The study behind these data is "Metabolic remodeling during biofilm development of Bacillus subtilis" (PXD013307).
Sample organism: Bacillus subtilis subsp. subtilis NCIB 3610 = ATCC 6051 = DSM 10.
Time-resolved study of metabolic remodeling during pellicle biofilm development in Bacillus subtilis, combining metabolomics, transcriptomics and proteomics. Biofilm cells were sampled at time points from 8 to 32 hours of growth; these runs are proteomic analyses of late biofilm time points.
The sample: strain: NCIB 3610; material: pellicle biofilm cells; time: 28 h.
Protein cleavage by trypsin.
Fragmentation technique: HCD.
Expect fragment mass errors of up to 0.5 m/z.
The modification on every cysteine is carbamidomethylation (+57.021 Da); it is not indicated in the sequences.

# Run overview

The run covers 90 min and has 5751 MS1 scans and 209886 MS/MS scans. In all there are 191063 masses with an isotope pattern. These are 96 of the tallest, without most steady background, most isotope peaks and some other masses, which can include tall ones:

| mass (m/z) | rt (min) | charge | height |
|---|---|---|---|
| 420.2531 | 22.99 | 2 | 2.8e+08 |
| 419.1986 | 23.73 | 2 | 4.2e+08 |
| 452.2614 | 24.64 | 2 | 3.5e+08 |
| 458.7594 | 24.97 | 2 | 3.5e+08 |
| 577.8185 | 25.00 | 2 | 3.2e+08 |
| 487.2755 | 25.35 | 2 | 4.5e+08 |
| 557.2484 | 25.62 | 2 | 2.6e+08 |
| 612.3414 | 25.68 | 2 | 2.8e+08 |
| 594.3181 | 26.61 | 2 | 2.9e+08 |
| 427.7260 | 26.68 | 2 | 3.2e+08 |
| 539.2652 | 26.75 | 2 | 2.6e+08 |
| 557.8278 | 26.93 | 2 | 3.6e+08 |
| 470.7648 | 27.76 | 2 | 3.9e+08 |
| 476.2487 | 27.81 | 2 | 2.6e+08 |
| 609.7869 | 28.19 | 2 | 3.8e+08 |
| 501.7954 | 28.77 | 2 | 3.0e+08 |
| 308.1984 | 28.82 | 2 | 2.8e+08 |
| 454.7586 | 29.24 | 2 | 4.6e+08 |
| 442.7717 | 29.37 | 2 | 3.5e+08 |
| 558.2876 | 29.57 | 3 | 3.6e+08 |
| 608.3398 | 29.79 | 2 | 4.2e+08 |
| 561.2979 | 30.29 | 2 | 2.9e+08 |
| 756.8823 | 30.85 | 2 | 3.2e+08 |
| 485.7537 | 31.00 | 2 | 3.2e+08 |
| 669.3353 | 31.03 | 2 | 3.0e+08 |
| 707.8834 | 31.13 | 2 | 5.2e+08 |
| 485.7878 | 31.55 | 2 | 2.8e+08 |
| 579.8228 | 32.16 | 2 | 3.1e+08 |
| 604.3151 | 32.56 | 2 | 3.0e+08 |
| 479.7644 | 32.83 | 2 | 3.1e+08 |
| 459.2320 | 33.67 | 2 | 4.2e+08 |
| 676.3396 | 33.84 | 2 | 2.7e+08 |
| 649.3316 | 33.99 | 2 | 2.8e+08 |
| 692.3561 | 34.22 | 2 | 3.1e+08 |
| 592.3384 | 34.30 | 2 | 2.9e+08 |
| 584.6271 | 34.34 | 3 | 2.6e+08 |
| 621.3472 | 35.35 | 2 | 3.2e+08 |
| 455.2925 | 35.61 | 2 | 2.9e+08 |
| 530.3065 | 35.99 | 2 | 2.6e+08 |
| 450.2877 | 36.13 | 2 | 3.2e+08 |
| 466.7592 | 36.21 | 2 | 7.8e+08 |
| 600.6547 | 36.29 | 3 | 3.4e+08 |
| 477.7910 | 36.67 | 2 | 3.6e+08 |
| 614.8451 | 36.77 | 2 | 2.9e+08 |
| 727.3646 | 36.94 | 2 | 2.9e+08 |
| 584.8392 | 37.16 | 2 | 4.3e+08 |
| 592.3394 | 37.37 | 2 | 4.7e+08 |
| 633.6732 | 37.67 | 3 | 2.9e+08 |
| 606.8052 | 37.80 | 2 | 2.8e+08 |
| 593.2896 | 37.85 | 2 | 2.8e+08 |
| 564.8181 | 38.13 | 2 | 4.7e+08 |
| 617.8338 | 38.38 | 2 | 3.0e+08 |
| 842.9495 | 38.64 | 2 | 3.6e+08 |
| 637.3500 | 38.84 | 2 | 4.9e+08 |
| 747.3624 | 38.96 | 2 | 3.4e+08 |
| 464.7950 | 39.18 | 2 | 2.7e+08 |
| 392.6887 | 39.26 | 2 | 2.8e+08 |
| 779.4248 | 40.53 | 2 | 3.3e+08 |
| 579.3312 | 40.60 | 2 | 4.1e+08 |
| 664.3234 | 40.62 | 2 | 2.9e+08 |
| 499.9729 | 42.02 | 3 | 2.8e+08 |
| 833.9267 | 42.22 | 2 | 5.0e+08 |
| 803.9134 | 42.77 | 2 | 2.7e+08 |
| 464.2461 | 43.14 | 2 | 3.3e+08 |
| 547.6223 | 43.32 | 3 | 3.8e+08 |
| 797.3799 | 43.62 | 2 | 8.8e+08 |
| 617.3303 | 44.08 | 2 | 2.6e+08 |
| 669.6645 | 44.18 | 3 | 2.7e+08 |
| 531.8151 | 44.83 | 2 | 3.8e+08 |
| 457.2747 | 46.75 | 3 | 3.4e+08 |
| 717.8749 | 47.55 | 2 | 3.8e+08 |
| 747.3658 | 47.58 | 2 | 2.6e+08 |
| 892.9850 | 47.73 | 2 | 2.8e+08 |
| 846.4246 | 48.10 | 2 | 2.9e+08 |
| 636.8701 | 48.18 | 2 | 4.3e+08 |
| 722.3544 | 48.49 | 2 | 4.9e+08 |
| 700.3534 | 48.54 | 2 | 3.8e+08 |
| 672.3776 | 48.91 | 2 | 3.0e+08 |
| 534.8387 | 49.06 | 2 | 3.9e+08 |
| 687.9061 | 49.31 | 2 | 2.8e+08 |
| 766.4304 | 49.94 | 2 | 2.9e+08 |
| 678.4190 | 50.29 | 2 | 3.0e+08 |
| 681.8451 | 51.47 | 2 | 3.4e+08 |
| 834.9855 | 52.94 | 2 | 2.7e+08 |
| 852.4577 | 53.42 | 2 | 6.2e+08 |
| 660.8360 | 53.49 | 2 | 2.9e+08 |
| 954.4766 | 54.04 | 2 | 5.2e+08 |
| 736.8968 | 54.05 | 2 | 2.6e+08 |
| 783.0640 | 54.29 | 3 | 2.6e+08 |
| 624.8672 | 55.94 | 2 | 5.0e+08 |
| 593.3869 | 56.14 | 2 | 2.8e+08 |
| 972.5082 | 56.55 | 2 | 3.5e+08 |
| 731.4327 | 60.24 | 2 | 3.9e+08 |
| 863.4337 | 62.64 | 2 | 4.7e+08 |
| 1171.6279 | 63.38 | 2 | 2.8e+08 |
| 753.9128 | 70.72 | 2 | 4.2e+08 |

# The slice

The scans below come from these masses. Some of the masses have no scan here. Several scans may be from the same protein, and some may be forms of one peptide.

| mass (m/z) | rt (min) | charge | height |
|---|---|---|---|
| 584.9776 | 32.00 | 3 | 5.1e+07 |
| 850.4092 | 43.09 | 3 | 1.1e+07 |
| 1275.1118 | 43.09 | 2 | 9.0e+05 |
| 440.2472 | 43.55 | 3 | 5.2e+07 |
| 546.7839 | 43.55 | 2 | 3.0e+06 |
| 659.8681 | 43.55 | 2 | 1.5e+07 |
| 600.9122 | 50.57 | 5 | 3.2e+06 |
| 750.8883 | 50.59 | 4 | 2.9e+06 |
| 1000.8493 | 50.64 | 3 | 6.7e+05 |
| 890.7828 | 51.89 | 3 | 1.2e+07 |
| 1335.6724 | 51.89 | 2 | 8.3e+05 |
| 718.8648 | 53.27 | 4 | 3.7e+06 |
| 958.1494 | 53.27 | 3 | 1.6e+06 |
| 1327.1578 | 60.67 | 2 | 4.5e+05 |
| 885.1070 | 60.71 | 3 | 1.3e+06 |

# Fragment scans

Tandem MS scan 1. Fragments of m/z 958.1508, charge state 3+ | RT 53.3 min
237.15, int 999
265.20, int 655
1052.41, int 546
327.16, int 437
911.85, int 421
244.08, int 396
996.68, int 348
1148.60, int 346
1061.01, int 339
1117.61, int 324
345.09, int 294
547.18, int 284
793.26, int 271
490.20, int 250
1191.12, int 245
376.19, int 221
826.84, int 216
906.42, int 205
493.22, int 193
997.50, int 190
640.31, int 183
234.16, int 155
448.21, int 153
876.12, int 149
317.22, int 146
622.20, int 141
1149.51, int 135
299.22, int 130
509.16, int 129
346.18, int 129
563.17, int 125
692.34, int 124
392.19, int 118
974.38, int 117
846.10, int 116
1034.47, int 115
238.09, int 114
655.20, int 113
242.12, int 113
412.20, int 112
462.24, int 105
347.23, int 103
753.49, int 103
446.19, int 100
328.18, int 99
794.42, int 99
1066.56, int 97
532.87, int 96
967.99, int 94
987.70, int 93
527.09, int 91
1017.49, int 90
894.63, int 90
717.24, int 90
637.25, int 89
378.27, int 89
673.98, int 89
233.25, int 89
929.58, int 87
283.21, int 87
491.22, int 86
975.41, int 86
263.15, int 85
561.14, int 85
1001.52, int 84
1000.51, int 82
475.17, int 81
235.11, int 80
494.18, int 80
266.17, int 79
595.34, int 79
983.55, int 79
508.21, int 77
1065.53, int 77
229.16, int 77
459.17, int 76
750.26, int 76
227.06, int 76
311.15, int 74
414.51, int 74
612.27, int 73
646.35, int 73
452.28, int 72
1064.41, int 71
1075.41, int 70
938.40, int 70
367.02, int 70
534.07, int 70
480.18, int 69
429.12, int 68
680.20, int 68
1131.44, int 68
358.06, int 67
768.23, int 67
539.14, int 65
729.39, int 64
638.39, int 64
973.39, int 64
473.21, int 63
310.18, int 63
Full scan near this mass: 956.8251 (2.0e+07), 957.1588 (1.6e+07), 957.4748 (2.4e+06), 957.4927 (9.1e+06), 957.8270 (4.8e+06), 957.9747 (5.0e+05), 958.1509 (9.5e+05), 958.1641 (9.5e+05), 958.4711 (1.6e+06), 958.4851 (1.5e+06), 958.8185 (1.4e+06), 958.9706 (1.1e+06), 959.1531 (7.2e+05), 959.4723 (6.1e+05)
What it could be:
1) TYLDFIQGIAVSNLGHCHEAVTEAVK (secure, 99%)
Source protein: Acetylornithine aminotransferase (argD, P36839)
Assignments:
y2-17 229.16
a2 237.15
b2 265.20
y3-18 299.22
y3 317.22
b3 378.27
y4 446.19
b4 493.22
b4 M+1 494.18
y5 547.18
a5 612.27
b5 640.31
y6 646.35
b6 753.49
y16^2+ 876.12
y17^2+ 911.85
b8 938.40
y18^2+ 967.99
y9 983.55
y19^2+ 996.68
y20^2+ 1061.01

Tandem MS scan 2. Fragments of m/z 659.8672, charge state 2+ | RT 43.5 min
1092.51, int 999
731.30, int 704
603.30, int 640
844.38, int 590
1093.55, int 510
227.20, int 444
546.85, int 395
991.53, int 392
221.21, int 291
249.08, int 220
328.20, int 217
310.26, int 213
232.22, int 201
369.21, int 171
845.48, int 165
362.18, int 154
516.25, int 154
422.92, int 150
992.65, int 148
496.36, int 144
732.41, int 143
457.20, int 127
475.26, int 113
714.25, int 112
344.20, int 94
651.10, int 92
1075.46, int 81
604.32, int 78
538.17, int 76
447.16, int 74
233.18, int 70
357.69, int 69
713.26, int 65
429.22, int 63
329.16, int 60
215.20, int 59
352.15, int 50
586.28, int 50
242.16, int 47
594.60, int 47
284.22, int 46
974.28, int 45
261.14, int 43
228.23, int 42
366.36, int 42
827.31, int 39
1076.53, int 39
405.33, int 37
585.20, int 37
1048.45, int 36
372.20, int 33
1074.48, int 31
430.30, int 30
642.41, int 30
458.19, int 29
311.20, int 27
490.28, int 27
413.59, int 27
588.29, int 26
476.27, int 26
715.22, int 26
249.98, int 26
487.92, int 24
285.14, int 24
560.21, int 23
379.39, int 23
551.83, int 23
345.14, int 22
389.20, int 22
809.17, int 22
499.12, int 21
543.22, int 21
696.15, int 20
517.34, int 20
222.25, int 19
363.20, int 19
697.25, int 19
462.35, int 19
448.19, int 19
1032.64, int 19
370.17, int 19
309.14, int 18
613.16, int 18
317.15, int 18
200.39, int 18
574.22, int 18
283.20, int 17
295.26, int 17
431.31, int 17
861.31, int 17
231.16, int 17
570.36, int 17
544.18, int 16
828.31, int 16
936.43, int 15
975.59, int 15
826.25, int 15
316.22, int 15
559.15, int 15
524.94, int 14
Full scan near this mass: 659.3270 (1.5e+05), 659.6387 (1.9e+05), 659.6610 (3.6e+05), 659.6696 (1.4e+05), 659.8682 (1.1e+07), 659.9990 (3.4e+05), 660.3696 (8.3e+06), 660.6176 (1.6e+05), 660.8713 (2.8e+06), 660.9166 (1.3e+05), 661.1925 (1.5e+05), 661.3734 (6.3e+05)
What it could be:
1) IITFLQSFHGR (secure, 99%)
Source protein: Acetylornithine aminotransferase (argD, P36839)
Assignments:
b2 227.20
y2 232.22
b3-18 310.26
b3 328.20
y3-17 352.15
y3 369.21
y3 M+1 370.17
y7^2+ 422.92
b4-18 457.20
b4-18 M+1 458.19
b4 475.26
b4 M+1 476.27
y8^2+ 496.36
y4-17 499.12
y4 516.25
y4 M+1 517.34
y9^2+ 546.85
y5-18 585.20
y5-17 586.28
b5 588.29
y5 603.30
y5 M+1 604.32
p-18^2+ 651.10
y6-18 713.26
y6-17 714.25
y6-17 M+1 715.22
y6 731.30
y6 M+1 732.41
y7 844.38
y7 M+1 845.48
y8 991.53
y8 M+1 992.65
y9-18 1074.48
y9-17 1075.46
y9-17 M+1 1076.53
y9 1092.51
y9 M+1 1093.55

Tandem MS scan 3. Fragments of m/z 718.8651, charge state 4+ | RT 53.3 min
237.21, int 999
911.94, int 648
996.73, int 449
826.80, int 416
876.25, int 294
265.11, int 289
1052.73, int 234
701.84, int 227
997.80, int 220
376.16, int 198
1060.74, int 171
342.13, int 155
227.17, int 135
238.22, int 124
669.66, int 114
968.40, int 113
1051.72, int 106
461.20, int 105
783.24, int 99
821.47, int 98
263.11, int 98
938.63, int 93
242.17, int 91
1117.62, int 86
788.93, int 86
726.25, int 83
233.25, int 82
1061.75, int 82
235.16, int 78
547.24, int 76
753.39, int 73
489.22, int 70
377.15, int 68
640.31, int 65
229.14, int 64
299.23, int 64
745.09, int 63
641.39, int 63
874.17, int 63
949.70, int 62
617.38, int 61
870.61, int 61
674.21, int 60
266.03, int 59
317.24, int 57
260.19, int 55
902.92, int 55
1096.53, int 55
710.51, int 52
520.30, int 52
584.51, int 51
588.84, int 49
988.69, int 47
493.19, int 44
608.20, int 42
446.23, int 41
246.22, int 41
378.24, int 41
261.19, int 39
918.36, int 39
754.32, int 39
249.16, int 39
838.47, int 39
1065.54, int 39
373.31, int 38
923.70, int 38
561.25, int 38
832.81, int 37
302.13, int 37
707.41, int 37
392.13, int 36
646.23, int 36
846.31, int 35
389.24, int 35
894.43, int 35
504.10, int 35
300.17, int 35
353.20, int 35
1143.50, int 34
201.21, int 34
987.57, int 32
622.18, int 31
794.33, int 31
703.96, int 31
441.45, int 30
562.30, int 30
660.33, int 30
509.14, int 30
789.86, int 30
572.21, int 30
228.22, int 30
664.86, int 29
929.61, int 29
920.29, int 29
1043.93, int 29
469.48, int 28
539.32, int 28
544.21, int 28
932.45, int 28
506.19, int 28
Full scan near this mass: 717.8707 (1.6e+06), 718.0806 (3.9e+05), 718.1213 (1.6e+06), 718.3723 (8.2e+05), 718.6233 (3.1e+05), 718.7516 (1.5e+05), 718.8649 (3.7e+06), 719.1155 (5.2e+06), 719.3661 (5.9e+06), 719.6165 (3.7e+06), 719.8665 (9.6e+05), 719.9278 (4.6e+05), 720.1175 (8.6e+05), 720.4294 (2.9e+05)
The same neutral mass as scan 1, in a different charge state and at about the same time. The peaks in common include scan 1's b2, b6, b8, y16^2+, y17^2+, y18^2+, y19^2+ and y20^2+.
What it could be:
1) TYLDFIQGIAVSNLGHCHEAVTEAVK (secure, 99%)
Source protein: Acetylornithine aminotransferase (argD, P36839)
Assignments:
a2 237.21
y2 246.22
b2 265.11
y12^2+ 669.66
y13^2+ 726.25
b6 753.39
b6 M+1 754.32
y14^2+ 783.24
y15^2+ 826.80
y16^2+ 876.25
y17^2+ 911.94
b8 938.63
y18^2+ 968.40
y19^2+ 996.73
b9 1051.72
y20^2+ 1060.74

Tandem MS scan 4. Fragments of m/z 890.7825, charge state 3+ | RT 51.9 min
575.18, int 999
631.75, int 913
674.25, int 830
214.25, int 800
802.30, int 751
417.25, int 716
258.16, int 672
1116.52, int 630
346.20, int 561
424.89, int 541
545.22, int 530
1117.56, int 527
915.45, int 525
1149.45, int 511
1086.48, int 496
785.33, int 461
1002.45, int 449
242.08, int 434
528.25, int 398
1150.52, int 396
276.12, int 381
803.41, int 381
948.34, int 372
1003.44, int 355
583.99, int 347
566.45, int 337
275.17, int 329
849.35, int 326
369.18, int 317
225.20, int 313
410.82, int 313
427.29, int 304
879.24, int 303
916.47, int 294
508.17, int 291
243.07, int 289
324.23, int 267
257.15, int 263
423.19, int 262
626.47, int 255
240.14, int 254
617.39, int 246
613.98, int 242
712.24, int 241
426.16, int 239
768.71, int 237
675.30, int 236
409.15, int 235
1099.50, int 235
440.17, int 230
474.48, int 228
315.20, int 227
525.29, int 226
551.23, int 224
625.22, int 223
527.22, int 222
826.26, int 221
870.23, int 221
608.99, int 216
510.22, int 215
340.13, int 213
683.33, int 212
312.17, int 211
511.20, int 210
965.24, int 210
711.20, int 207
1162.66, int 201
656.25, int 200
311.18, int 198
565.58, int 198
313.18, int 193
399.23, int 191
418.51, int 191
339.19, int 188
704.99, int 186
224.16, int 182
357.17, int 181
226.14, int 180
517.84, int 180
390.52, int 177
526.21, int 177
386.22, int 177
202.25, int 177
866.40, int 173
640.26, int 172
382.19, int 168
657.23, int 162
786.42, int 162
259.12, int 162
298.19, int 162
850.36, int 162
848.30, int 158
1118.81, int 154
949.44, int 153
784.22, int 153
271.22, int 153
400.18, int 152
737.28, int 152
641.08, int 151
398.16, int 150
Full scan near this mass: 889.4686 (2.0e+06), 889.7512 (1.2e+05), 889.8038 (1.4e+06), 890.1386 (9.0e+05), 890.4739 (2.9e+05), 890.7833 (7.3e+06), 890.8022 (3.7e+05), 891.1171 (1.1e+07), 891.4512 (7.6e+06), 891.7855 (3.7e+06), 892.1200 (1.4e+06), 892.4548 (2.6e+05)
What it could be:
1) QLDSVWHVSNLFQNSLQEQAAQK (secure, 99%)
Source protein: Acetylornithine aminotransferase (argD, P36839)
Assignments:
b2 242.08
y2-18 257.15
y2 275.17
b3-17 340.13
y3 346.20
b3 357.17
y4 417.25
b4-18 426.16
y5-18 or b9^2+ 527.22
y5 545.22
b10^2+ 583.99
b11^2+ 640.26
y6-18 656.25
y6 674.25
y6 M+1 675.30
b6-17 712.24
y7 802.30
y7 M+1 803.41
b7-18 or y22^3+ 848.30
b7-17 849.35
b7-17 M+1 850.36
b7 866.40
y8 915.45
y8 M+1 916.47
y9 1002.45
y9 M+1 1003.44
y10-17 1099.50
y10 1116.52
y10 M+1 1117.56

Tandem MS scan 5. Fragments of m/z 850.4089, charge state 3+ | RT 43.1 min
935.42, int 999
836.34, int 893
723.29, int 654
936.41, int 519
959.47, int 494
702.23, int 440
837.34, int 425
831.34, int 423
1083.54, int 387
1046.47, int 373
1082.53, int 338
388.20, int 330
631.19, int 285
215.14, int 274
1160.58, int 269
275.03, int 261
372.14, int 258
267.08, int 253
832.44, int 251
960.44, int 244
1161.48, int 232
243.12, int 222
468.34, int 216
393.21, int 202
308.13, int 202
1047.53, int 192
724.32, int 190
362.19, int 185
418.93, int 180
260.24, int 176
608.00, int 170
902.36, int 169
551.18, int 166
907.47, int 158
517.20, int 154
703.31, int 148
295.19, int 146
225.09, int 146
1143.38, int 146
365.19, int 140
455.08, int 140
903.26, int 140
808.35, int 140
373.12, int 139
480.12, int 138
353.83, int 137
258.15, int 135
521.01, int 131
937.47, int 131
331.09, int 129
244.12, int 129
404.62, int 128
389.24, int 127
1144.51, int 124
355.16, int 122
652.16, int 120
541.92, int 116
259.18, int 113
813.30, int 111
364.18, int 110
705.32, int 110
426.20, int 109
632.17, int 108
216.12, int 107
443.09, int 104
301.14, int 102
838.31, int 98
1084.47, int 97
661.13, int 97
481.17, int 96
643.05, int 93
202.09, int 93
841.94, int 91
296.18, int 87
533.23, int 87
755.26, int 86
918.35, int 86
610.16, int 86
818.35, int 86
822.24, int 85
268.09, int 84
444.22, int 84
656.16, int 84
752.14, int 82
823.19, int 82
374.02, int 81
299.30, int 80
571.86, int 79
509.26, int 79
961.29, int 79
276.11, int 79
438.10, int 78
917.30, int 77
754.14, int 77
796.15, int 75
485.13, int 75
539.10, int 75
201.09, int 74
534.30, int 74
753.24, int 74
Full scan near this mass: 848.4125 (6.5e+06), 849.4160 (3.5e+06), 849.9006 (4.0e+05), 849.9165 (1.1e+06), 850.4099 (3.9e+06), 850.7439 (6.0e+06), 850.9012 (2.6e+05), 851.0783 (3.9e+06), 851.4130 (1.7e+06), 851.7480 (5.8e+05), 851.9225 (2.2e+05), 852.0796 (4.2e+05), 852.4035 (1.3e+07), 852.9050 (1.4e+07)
What it could be:
1) LAAHSAGDLVFFCNSGAEANEGAIK (secure, 99%)
Source protein: Acetylornithine aminotransferase (argD, P36839)
Assignments:
y2-17 243.12
y2 260.24
y3 331.09
b8^2+ 362.19
a4 365.19
y4 388.20
b4 393.21
b10^2+ 468.34
y5 517.20
b6-18 533.23
b11^2+ 541.92
b6 551.18
y12-18^2+ 571.86
y6 631.19
y6 M+1 632.17
y7 702.23
y7 M+1 703.31
b8-18 705.32
b8 723.29
b8 M+1 724.32
b15^2+ 796.15
a9 or y15^2+ 808.35
b9-18 818.35
y8 831.34
y8 M+1 832.44
b9 836.34
b9 M+1 837.34
y9 902.36
a10 907.47
b10 935.42
b10 M+1 936.41
y10 959.47
y10 M+1 960.44
y11 1046.47
y11 M+1 1047.53
b11 1082.53
y12 1160.58
y12 M+1 1161.48

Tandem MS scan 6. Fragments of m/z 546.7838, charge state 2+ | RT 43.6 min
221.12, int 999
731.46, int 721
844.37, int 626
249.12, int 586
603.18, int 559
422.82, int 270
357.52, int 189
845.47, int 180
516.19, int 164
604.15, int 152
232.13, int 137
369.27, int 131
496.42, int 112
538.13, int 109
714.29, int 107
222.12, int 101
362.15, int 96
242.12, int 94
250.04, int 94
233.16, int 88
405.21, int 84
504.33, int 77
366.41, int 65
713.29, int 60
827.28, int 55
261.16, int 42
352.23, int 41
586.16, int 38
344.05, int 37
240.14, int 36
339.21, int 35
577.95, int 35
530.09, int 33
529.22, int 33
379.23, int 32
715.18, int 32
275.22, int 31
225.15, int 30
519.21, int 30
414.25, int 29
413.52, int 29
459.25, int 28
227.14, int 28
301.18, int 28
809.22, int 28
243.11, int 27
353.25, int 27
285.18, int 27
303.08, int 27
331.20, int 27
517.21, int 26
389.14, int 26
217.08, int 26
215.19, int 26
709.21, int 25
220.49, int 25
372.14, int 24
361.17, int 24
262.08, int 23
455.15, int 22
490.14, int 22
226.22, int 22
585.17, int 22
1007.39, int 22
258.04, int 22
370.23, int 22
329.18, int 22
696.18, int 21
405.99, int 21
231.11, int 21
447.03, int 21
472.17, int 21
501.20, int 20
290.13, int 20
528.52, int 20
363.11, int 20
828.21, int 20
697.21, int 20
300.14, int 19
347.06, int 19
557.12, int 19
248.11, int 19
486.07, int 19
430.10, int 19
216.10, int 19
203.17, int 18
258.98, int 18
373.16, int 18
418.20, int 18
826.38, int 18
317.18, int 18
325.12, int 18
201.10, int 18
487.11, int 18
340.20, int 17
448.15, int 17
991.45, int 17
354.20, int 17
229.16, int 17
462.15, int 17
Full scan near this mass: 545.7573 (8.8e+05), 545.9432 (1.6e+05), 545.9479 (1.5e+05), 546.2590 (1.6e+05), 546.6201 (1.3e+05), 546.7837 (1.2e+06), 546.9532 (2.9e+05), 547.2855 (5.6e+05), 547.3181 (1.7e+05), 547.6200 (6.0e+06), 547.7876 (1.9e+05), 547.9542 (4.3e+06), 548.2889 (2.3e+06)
Compared with scan 2, this peptide measures about 226.17 Da lighter. The two peak together, so the shorter may have broken off the longer in the ion source. Recurring here: that scan's y2, y3, y4, y5, y6, y7, y7^2+ and y8^2+. Shifted by that mass: scan 2's b4 to 249.12 (b2 here), b5 to 362.15 (b3 here).
What it could be:
1) TFLQSFHGR (secure, 99%)
Source protein: Acetylornithine aminotransferase (argD, P36839)
Assignments:
a2 221.12
b2-18 231.11
y2 232.13
b2 249.12
y3-17 352.23
b3 362.15
b3 M+1 363.11
y3 369.27
y3 M+1 370.23
y7^2+ 422.82
b4-18 472.17
b4 490.14
y8^2+ 496.42
y4 516.19
y4 M+1 517.21
y5-18 585.17
y5 603.18
y5 M+1 604.15
y6-18 713.29
y6-17 714.29
y6-17 M+1 715.18
y6 731.46
y7 844.37
y7 M+1 845.47

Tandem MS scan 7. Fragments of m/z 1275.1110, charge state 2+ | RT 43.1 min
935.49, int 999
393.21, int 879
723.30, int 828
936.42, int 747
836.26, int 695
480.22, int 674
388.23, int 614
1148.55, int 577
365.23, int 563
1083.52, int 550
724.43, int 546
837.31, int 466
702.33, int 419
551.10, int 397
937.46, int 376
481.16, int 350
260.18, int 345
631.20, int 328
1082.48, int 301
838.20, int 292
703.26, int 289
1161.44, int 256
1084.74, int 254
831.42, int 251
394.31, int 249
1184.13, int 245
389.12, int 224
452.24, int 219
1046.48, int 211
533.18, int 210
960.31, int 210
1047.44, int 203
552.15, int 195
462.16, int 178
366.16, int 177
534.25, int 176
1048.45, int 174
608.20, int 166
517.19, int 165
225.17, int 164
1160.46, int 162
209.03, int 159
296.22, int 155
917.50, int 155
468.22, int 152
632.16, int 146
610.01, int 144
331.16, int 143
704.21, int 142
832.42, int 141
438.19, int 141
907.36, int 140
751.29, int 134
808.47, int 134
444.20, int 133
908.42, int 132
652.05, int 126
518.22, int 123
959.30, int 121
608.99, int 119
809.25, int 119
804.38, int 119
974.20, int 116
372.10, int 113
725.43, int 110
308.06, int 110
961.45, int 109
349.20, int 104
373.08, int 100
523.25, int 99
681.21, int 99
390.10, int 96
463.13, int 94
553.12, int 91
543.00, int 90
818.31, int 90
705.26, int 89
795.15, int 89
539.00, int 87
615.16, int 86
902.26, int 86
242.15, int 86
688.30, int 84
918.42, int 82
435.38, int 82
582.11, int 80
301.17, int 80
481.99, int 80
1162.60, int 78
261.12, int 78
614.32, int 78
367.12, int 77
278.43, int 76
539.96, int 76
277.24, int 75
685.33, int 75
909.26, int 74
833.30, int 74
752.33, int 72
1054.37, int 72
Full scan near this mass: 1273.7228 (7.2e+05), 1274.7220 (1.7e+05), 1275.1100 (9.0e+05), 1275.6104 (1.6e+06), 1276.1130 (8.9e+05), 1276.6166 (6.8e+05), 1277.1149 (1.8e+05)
Same neutral mass as scan 5, at another charge and at about the same time. Shared peaks include that scan's y4, y5, y6, y7, y8, y10, y11 and y12.
What it could be:
1) LAAHSAGDLVFFCNSGAEANEGAIK (secure, 99%)
Source protein: Acetylornithine aminotransferase (argD, P36839)
Assignments:
y2-18 242.15
y2 260.18
y3 331.16
a4 365.23
y4 388.23
y4 M+1 389.12
b4 393.21
b4 M+1 394.31
a5 452.24
b5-18 462.16
b5 480.22
y5 517.19
a6 523.25
b6-18 533.18
b7 608.20
y6-17 614.32
y6 631.20
y6 M+1 632.16
y7-17 685.33
y7 702.33
b8 723.30
b9-18 818.31
y8 831.42
y8 M+1 832.42
b9 836.26
b9 M+1 837.31
a10 907.36
b10-18 917.50
b10-18 M+1 918.42
b10 935.49
b10 M+1 936.42
y10 959.30
y11 1046.48
b11 1082.48
y12 1160.46

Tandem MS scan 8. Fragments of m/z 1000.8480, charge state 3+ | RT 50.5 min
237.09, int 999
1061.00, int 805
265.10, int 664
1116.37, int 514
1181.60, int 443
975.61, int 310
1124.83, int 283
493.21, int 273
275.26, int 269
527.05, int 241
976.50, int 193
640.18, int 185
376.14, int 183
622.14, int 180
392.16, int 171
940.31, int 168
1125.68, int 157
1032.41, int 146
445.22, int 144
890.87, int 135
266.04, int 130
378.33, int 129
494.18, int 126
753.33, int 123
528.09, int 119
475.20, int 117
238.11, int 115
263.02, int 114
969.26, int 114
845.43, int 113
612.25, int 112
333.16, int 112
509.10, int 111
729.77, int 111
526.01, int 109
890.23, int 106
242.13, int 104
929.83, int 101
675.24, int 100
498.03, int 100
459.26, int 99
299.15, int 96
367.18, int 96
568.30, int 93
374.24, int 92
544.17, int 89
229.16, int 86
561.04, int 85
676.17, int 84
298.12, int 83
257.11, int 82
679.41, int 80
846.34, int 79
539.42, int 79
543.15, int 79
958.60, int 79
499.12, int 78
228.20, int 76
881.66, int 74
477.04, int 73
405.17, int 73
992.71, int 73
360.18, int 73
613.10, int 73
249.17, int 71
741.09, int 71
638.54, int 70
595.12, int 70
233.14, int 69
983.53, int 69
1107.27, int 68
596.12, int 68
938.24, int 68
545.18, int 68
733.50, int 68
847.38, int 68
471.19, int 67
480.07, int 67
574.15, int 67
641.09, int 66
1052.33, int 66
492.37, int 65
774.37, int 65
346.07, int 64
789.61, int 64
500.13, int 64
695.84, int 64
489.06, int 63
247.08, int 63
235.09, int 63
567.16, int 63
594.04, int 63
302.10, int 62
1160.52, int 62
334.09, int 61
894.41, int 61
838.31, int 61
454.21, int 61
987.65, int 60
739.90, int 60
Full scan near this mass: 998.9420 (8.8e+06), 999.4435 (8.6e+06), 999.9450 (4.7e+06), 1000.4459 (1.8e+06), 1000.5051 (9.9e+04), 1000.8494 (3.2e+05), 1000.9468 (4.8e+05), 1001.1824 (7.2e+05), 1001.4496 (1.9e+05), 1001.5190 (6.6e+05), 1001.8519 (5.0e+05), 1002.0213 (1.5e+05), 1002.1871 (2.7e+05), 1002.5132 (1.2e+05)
Compared with scan 3, this peptide measures about 128.09 Da heavier. Recurring here: scan 3's b2 and b6. Moved by the same mass, divided by the ion's charge: scan 3's y2 to 374.24 (y3 here), y12^2+ to 733.50 (y13^2+ here), y15^2+ to 890.87 (y16^2+ here), y16^2+ to 940.31 (y17^2+ here), y17^2+ to 975.61 (y18^2+ here).
What it could be:
1) TYLDFIQGIAVSNLGHCHEAVTEAVKK (secure, 99%)
Source protein: Acetylornithine aminotransferase (argD, P36839)
Assignments:
a2 237.09
y2-18 257.11
b2 265.10
y2 275.26
b3-18 360.18
y3 374.24
b3 378.33
y4 445.22
b4-18 475.20
b4 493.21
a5 612.25
b5 640.18
b5 M+1 641.09
y6 675.24
y13^2+ 733.50
b6 753.33
y7 774.37
y8 845.43
y8 M+1 846.34
y16^2+ 890.87
y17^2+ 940.31
y18^2+ 975.61
y19^2+ 1032.41
y20^2+ 1061.00
y21^2+ 1124.83
y22^2+ 1181.60

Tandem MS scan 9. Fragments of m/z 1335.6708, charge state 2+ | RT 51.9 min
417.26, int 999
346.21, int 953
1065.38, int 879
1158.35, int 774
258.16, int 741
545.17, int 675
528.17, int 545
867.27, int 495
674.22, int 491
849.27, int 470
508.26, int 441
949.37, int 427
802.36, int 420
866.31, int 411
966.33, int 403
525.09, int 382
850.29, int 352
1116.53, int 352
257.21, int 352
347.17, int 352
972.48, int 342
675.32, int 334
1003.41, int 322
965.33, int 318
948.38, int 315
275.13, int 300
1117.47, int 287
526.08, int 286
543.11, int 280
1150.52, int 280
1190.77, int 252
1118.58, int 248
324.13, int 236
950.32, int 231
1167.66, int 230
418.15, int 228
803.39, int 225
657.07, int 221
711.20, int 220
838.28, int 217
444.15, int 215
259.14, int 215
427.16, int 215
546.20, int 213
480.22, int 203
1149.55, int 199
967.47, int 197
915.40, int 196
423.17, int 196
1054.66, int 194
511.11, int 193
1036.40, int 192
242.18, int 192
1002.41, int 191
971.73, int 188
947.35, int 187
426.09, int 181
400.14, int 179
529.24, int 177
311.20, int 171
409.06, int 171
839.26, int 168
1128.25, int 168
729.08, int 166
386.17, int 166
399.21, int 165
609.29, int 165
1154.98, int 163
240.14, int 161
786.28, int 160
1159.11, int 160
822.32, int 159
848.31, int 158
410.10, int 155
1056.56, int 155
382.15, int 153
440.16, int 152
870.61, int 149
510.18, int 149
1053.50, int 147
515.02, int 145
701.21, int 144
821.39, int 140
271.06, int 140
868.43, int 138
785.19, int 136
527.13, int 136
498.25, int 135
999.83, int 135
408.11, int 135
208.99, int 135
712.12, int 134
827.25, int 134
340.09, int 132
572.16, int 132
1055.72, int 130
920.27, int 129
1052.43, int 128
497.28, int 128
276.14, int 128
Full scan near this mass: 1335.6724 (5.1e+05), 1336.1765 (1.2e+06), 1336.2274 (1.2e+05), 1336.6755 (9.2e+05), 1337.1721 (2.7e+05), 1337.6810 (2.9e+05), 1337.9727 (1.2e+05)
The same neutral mass as scan 4, at another charge and at about the same time. The peaks in common include scan 4's y3, y4, y5, y6, y7, y8, y9 and y10.
What it could be:
1) QLDSVWHVSNLFQNSLQEQAAQK (secure, 99%)
Source protein: Acetylornithine aminotransferase (argD, P36839)
Assignments:
b2 242.18
y2-18 257.21
y2 275.13
b3-17 340.09
y3 346.21
y4-18 399.21
y4-17 400.14
y4 417.26
y4 M+1 418.15
b4-18 426.09
b4-17 427.16
b4 444.15
b5 543.11
y5 545.17
y5 M+1 546.20
y6 674.22
a6 701.21
b6-18 711.20
y7 802.36
y7 M+1 803.39
a7 838.28
b7-18 848.31
b7-17 849.27
b7 866.31
y8 915.40
b8-18 947.35
b8-17 948.38
b8 965.33
y9 1002.41
b9 1052.43
y10 1116.53
y10 M+1 1117.47
b10-17 1149.55

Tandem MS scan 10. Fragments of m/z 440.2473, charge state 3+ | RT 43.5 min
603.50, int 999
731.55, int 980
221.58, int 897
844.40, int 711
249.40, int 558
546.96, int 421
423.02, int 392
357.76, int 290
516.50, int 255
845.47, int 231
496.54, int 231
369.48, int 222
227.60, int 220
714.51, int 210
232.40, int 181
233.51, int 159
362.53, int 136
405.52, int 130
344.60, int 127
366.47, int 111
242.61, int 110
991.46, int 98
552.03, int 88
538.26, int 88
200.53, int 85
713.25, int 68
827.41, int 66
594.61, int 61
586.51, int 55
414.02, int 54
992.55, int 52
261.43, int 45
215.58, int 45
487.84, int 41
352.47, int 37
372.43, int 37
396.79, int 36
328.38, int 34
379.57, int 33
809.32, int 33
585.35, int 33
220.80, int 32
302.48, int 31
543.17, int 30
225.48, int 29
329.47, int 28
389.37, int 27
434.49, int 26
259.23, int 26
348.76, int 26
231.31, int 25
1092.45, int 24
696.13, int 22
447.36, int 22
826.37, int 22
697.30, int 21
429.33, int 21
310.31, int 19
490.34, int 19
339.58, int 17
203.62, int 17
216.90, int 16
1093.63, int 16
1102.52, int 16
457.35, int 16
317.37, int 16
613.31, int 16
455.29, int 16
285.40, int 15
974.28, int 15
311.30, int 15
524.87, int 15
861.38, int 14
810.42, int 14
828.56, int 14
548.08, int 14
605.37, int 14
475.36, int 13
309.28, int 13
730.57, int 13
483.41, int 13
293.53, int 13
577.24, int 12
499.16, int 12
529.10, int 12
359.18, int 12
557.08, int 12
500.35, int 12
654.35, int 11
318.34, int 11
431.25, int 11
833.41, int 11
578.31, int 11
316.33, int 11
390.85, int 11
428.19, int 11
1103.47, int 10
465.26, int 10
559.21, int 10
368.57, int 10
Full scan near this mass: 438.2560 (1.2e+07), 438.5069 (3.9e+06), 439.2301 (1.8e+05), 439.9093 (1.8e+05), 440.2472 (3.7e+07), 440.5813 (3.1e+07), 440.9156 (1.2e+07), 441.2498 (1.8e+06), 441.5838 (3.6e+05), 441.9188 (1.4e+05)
Same neutral mass as scan 2, in a different charge state and at about the same time. Recurring here: scan 2's y3, y4, y6, y7, y7^2+, y8, y8^2+ and y9^2+.
What it could be:
1) IITFLQSFHGR (secure, 99%)
Source protein: Acetylornithine aminotransferase (argD, P36839)
Assignments:
b2 227.60
y2 232.40
y5^2+ 302.48
b3 328.38
y6^2+ 366.47
y3 369.48
y7^2+ 423.02
y8^2+ 496.54
y4 516.50
y9-18^2+ 538.26
y9^2+ 546.96
y5-17 586.51
y5 or y10^2+ 603.50
y6-17 714.51
y6 731.55
y7 844.40
y7 M+1 845.47
y8 991.46
y8 M+1 992.55

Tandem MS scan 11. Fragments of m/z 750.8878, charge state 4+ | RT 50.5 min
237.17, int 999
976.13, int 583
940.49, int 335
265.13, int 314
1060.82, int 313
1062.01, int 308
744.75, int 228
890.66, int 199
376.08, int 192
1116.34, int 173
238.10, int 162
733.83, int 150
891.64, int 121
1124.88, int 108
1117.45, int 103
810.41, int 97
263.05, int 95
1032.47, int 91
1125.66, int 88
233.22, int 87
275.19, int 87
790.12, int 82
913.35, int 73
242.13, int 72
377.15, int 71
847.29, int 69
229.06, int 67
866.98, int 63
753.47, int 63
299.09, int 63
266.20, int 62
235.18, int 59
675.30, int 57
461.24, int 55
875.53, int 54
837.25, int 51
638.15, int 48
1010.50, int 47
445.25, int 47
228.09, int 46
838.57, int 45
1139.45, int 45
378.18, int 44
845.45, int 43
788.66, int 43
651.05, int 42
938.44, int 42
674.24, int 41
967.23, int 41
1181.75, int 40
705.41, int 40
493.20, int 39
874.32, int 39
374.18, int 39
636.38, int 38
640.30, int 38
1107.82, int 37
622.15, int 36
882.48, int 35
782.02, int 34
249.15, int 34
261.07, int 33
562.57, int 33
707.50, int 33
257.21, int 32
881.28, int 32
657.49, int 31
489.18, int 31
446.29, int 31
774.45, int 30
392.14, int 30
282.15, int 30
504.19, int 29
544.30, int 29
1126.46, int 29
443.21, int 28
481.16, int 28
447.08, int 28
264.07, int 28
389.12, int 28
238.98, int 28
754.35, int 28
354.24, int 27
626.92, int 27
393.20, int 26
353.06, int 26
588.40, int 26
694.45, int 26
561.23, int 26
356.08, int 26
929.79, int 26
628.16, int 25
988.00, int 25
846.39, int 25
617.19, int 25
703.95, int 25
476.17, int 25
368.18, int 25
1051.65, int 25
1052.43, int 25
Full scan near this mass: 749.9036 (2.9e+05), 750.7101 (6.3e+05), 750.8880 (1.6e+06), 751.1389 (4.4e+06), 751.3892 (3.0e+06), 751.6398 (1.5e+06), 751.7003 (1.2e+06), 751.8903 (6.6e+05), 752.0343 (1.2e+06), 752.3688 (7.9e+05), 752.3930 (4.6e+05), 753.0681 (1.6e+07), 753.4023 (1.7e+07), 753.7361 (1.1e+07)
Same neutral mass as scan 8, at another charge and at about the same time. Shared peaks include scan 8's y4, y7, y8, y13^2+, y16^2+, y19^2+, y20^2+ and y21^2+.
What it could be:
1) TYLDFIQGIAVSNLGHCHEAVTEAVKK (secure, 99%)
Source protein: Acetylornithine aminotransferase (argD, P36839)
Assignments:
a2 237.17
b2 265.13
y2 275.19
y4 445.25
b4 493.20
b5 640.30
y13^2+ 733.83
b6 753.47
b6 M+1 754.35
y7 774.45
y14^2+ 790.12
y8 845.45
y8 M+1 846.39
y16^2+ 890.66
b8 938.44
y19^2+ 1032.47
y20^2+ 1060.82
y21^2+ 1124.88

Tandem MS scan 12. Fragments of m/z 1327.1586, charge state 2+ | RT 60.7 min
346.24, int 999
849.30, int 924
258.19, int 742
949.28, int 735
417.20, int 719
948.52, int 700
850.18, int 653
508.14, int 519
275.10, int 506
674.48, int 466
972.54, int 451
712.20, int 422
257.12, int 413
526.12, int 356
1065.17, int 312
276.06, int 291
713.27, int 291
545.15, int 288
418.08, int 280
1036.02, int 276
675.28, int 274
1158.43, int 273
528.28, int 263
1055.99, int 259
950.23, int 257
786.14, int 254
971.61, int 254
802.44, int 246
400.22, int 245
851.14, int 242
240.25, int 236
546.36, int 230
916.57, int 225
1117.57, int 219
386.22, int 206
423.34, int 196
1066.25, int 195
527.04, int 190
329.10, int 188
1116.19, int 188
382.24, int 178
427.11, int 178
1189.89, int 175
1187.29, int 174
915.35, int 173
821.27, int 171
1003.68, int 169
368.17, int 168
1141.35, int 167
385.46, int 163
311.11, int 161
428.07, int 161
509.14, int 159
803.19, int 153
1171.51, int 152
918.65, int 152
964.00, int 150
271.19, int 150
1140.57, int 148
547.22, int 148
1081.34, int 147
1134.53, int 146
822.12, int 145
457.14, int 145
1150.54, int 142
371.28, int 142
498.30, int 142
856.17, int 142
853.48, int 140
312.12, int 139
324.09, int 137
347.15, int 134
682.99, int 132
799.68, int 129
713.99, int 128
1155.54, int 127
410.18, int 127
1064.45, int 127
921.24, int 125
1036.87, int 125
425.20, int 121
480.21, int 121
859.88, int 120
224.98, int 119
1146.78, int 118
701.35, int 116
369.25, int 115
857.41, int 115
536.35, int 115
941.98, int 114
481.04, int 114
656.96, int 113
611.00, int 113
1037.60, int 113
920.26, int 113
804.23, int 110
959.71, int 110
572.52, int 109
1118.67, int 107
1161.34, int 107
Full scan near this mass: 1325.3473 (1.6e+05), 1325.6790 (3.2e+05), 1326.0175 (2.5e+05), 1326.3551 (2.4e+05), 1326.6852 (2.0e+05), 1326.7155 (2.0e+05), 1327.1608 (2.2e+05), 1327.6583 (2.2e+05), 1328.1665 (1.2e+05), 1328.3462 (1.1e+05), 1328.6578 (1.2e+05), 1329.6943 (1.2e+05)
Against scan 4, the neutral mass is about 17.02 Da lighter. Recurring here: scan 4's y2, y3, y4, y5, y6, y7 and y8. Shifted by that mass: scan 4's b2 to 224.98, b7 to 849.30.
What it could be:
1) (pyro)-QLDSVWHVSNLFQNSLQEQAAQK (secure, 99%)
Source protein: Acetylornithine aminotransferase (argD, P36839)
Assignments:
b2 224.98
y2-18 257.12
y2 275.10
y3 346.24
b4-17 410.18
y4 417.20
y4 M+1 418.08
b4 427.11
b5-18 508.14
b5 526.12
y5 545.15
y6 674.48
b6 712.20
y7 802.44
a7 821.27
b7 849.30
b7 M+1 850.18
y8 915.35
b8 948.52
y17^2+ 971.61

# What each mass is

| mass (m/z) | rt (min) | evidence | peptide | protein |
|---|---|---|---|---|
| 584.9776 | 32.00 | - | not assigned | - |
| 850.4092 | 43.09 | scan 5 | LAAHSAGDLVFFCNSGAEANEGAIK | argD |
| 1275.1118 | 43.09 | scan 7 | LAAHSAGDLVFFCNSGAEANEGAIK | argD |
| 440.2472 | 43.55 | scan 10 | IITFLQSFHGR | argD |
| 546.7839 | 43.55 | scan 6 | TFLQSFHGR | argD |
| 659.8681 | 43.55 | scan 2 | IITFLQSFHGR | argD |
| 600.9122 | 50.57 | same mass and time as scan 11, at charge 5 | TYLDFIQGIAVSNLGHCHEAVTEAVKK | argD |
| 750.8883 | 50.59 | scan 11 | TYLDFIQGIAVSNLGHCHEAVTEAVKK | argD |
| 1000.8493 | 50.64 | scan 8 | TYLDFIQGIAVSNLGHCHEAVTEAVKK | argD |
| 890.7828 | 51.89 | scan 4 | QLDSVWHVSNLFQNSLQEQAAQK | argD |
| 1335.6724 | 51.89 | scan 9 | QLDSVWHVSNLFQNSLQEQAAQK | argD |
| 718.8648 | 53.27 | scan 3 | TYLDFIQGIAVSNLGHCHEAVTEAVK | argD |
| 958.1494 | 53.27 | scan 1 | TYLDFIQGIAVSNLGHCHEAVTEAVK | argD |
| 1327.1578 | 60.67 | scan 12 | (pyro)-QLDSVWHVSNLFQNSLQEQAAQK | argD |
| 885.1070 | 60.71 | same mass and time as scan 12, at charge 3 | (pyro)-QLDSVWHVSNLFQNSLQEQAAQK | argD |

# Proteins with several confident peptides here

- Scans 1, 2, 3, 4, 5, 6, 7, 8, 9, 10, 11 and 12: 6 peptides of Acetylornithine aminotransferase (argD, P36839). These scans cover residues 30-104 and 115-125 of its 385 residues.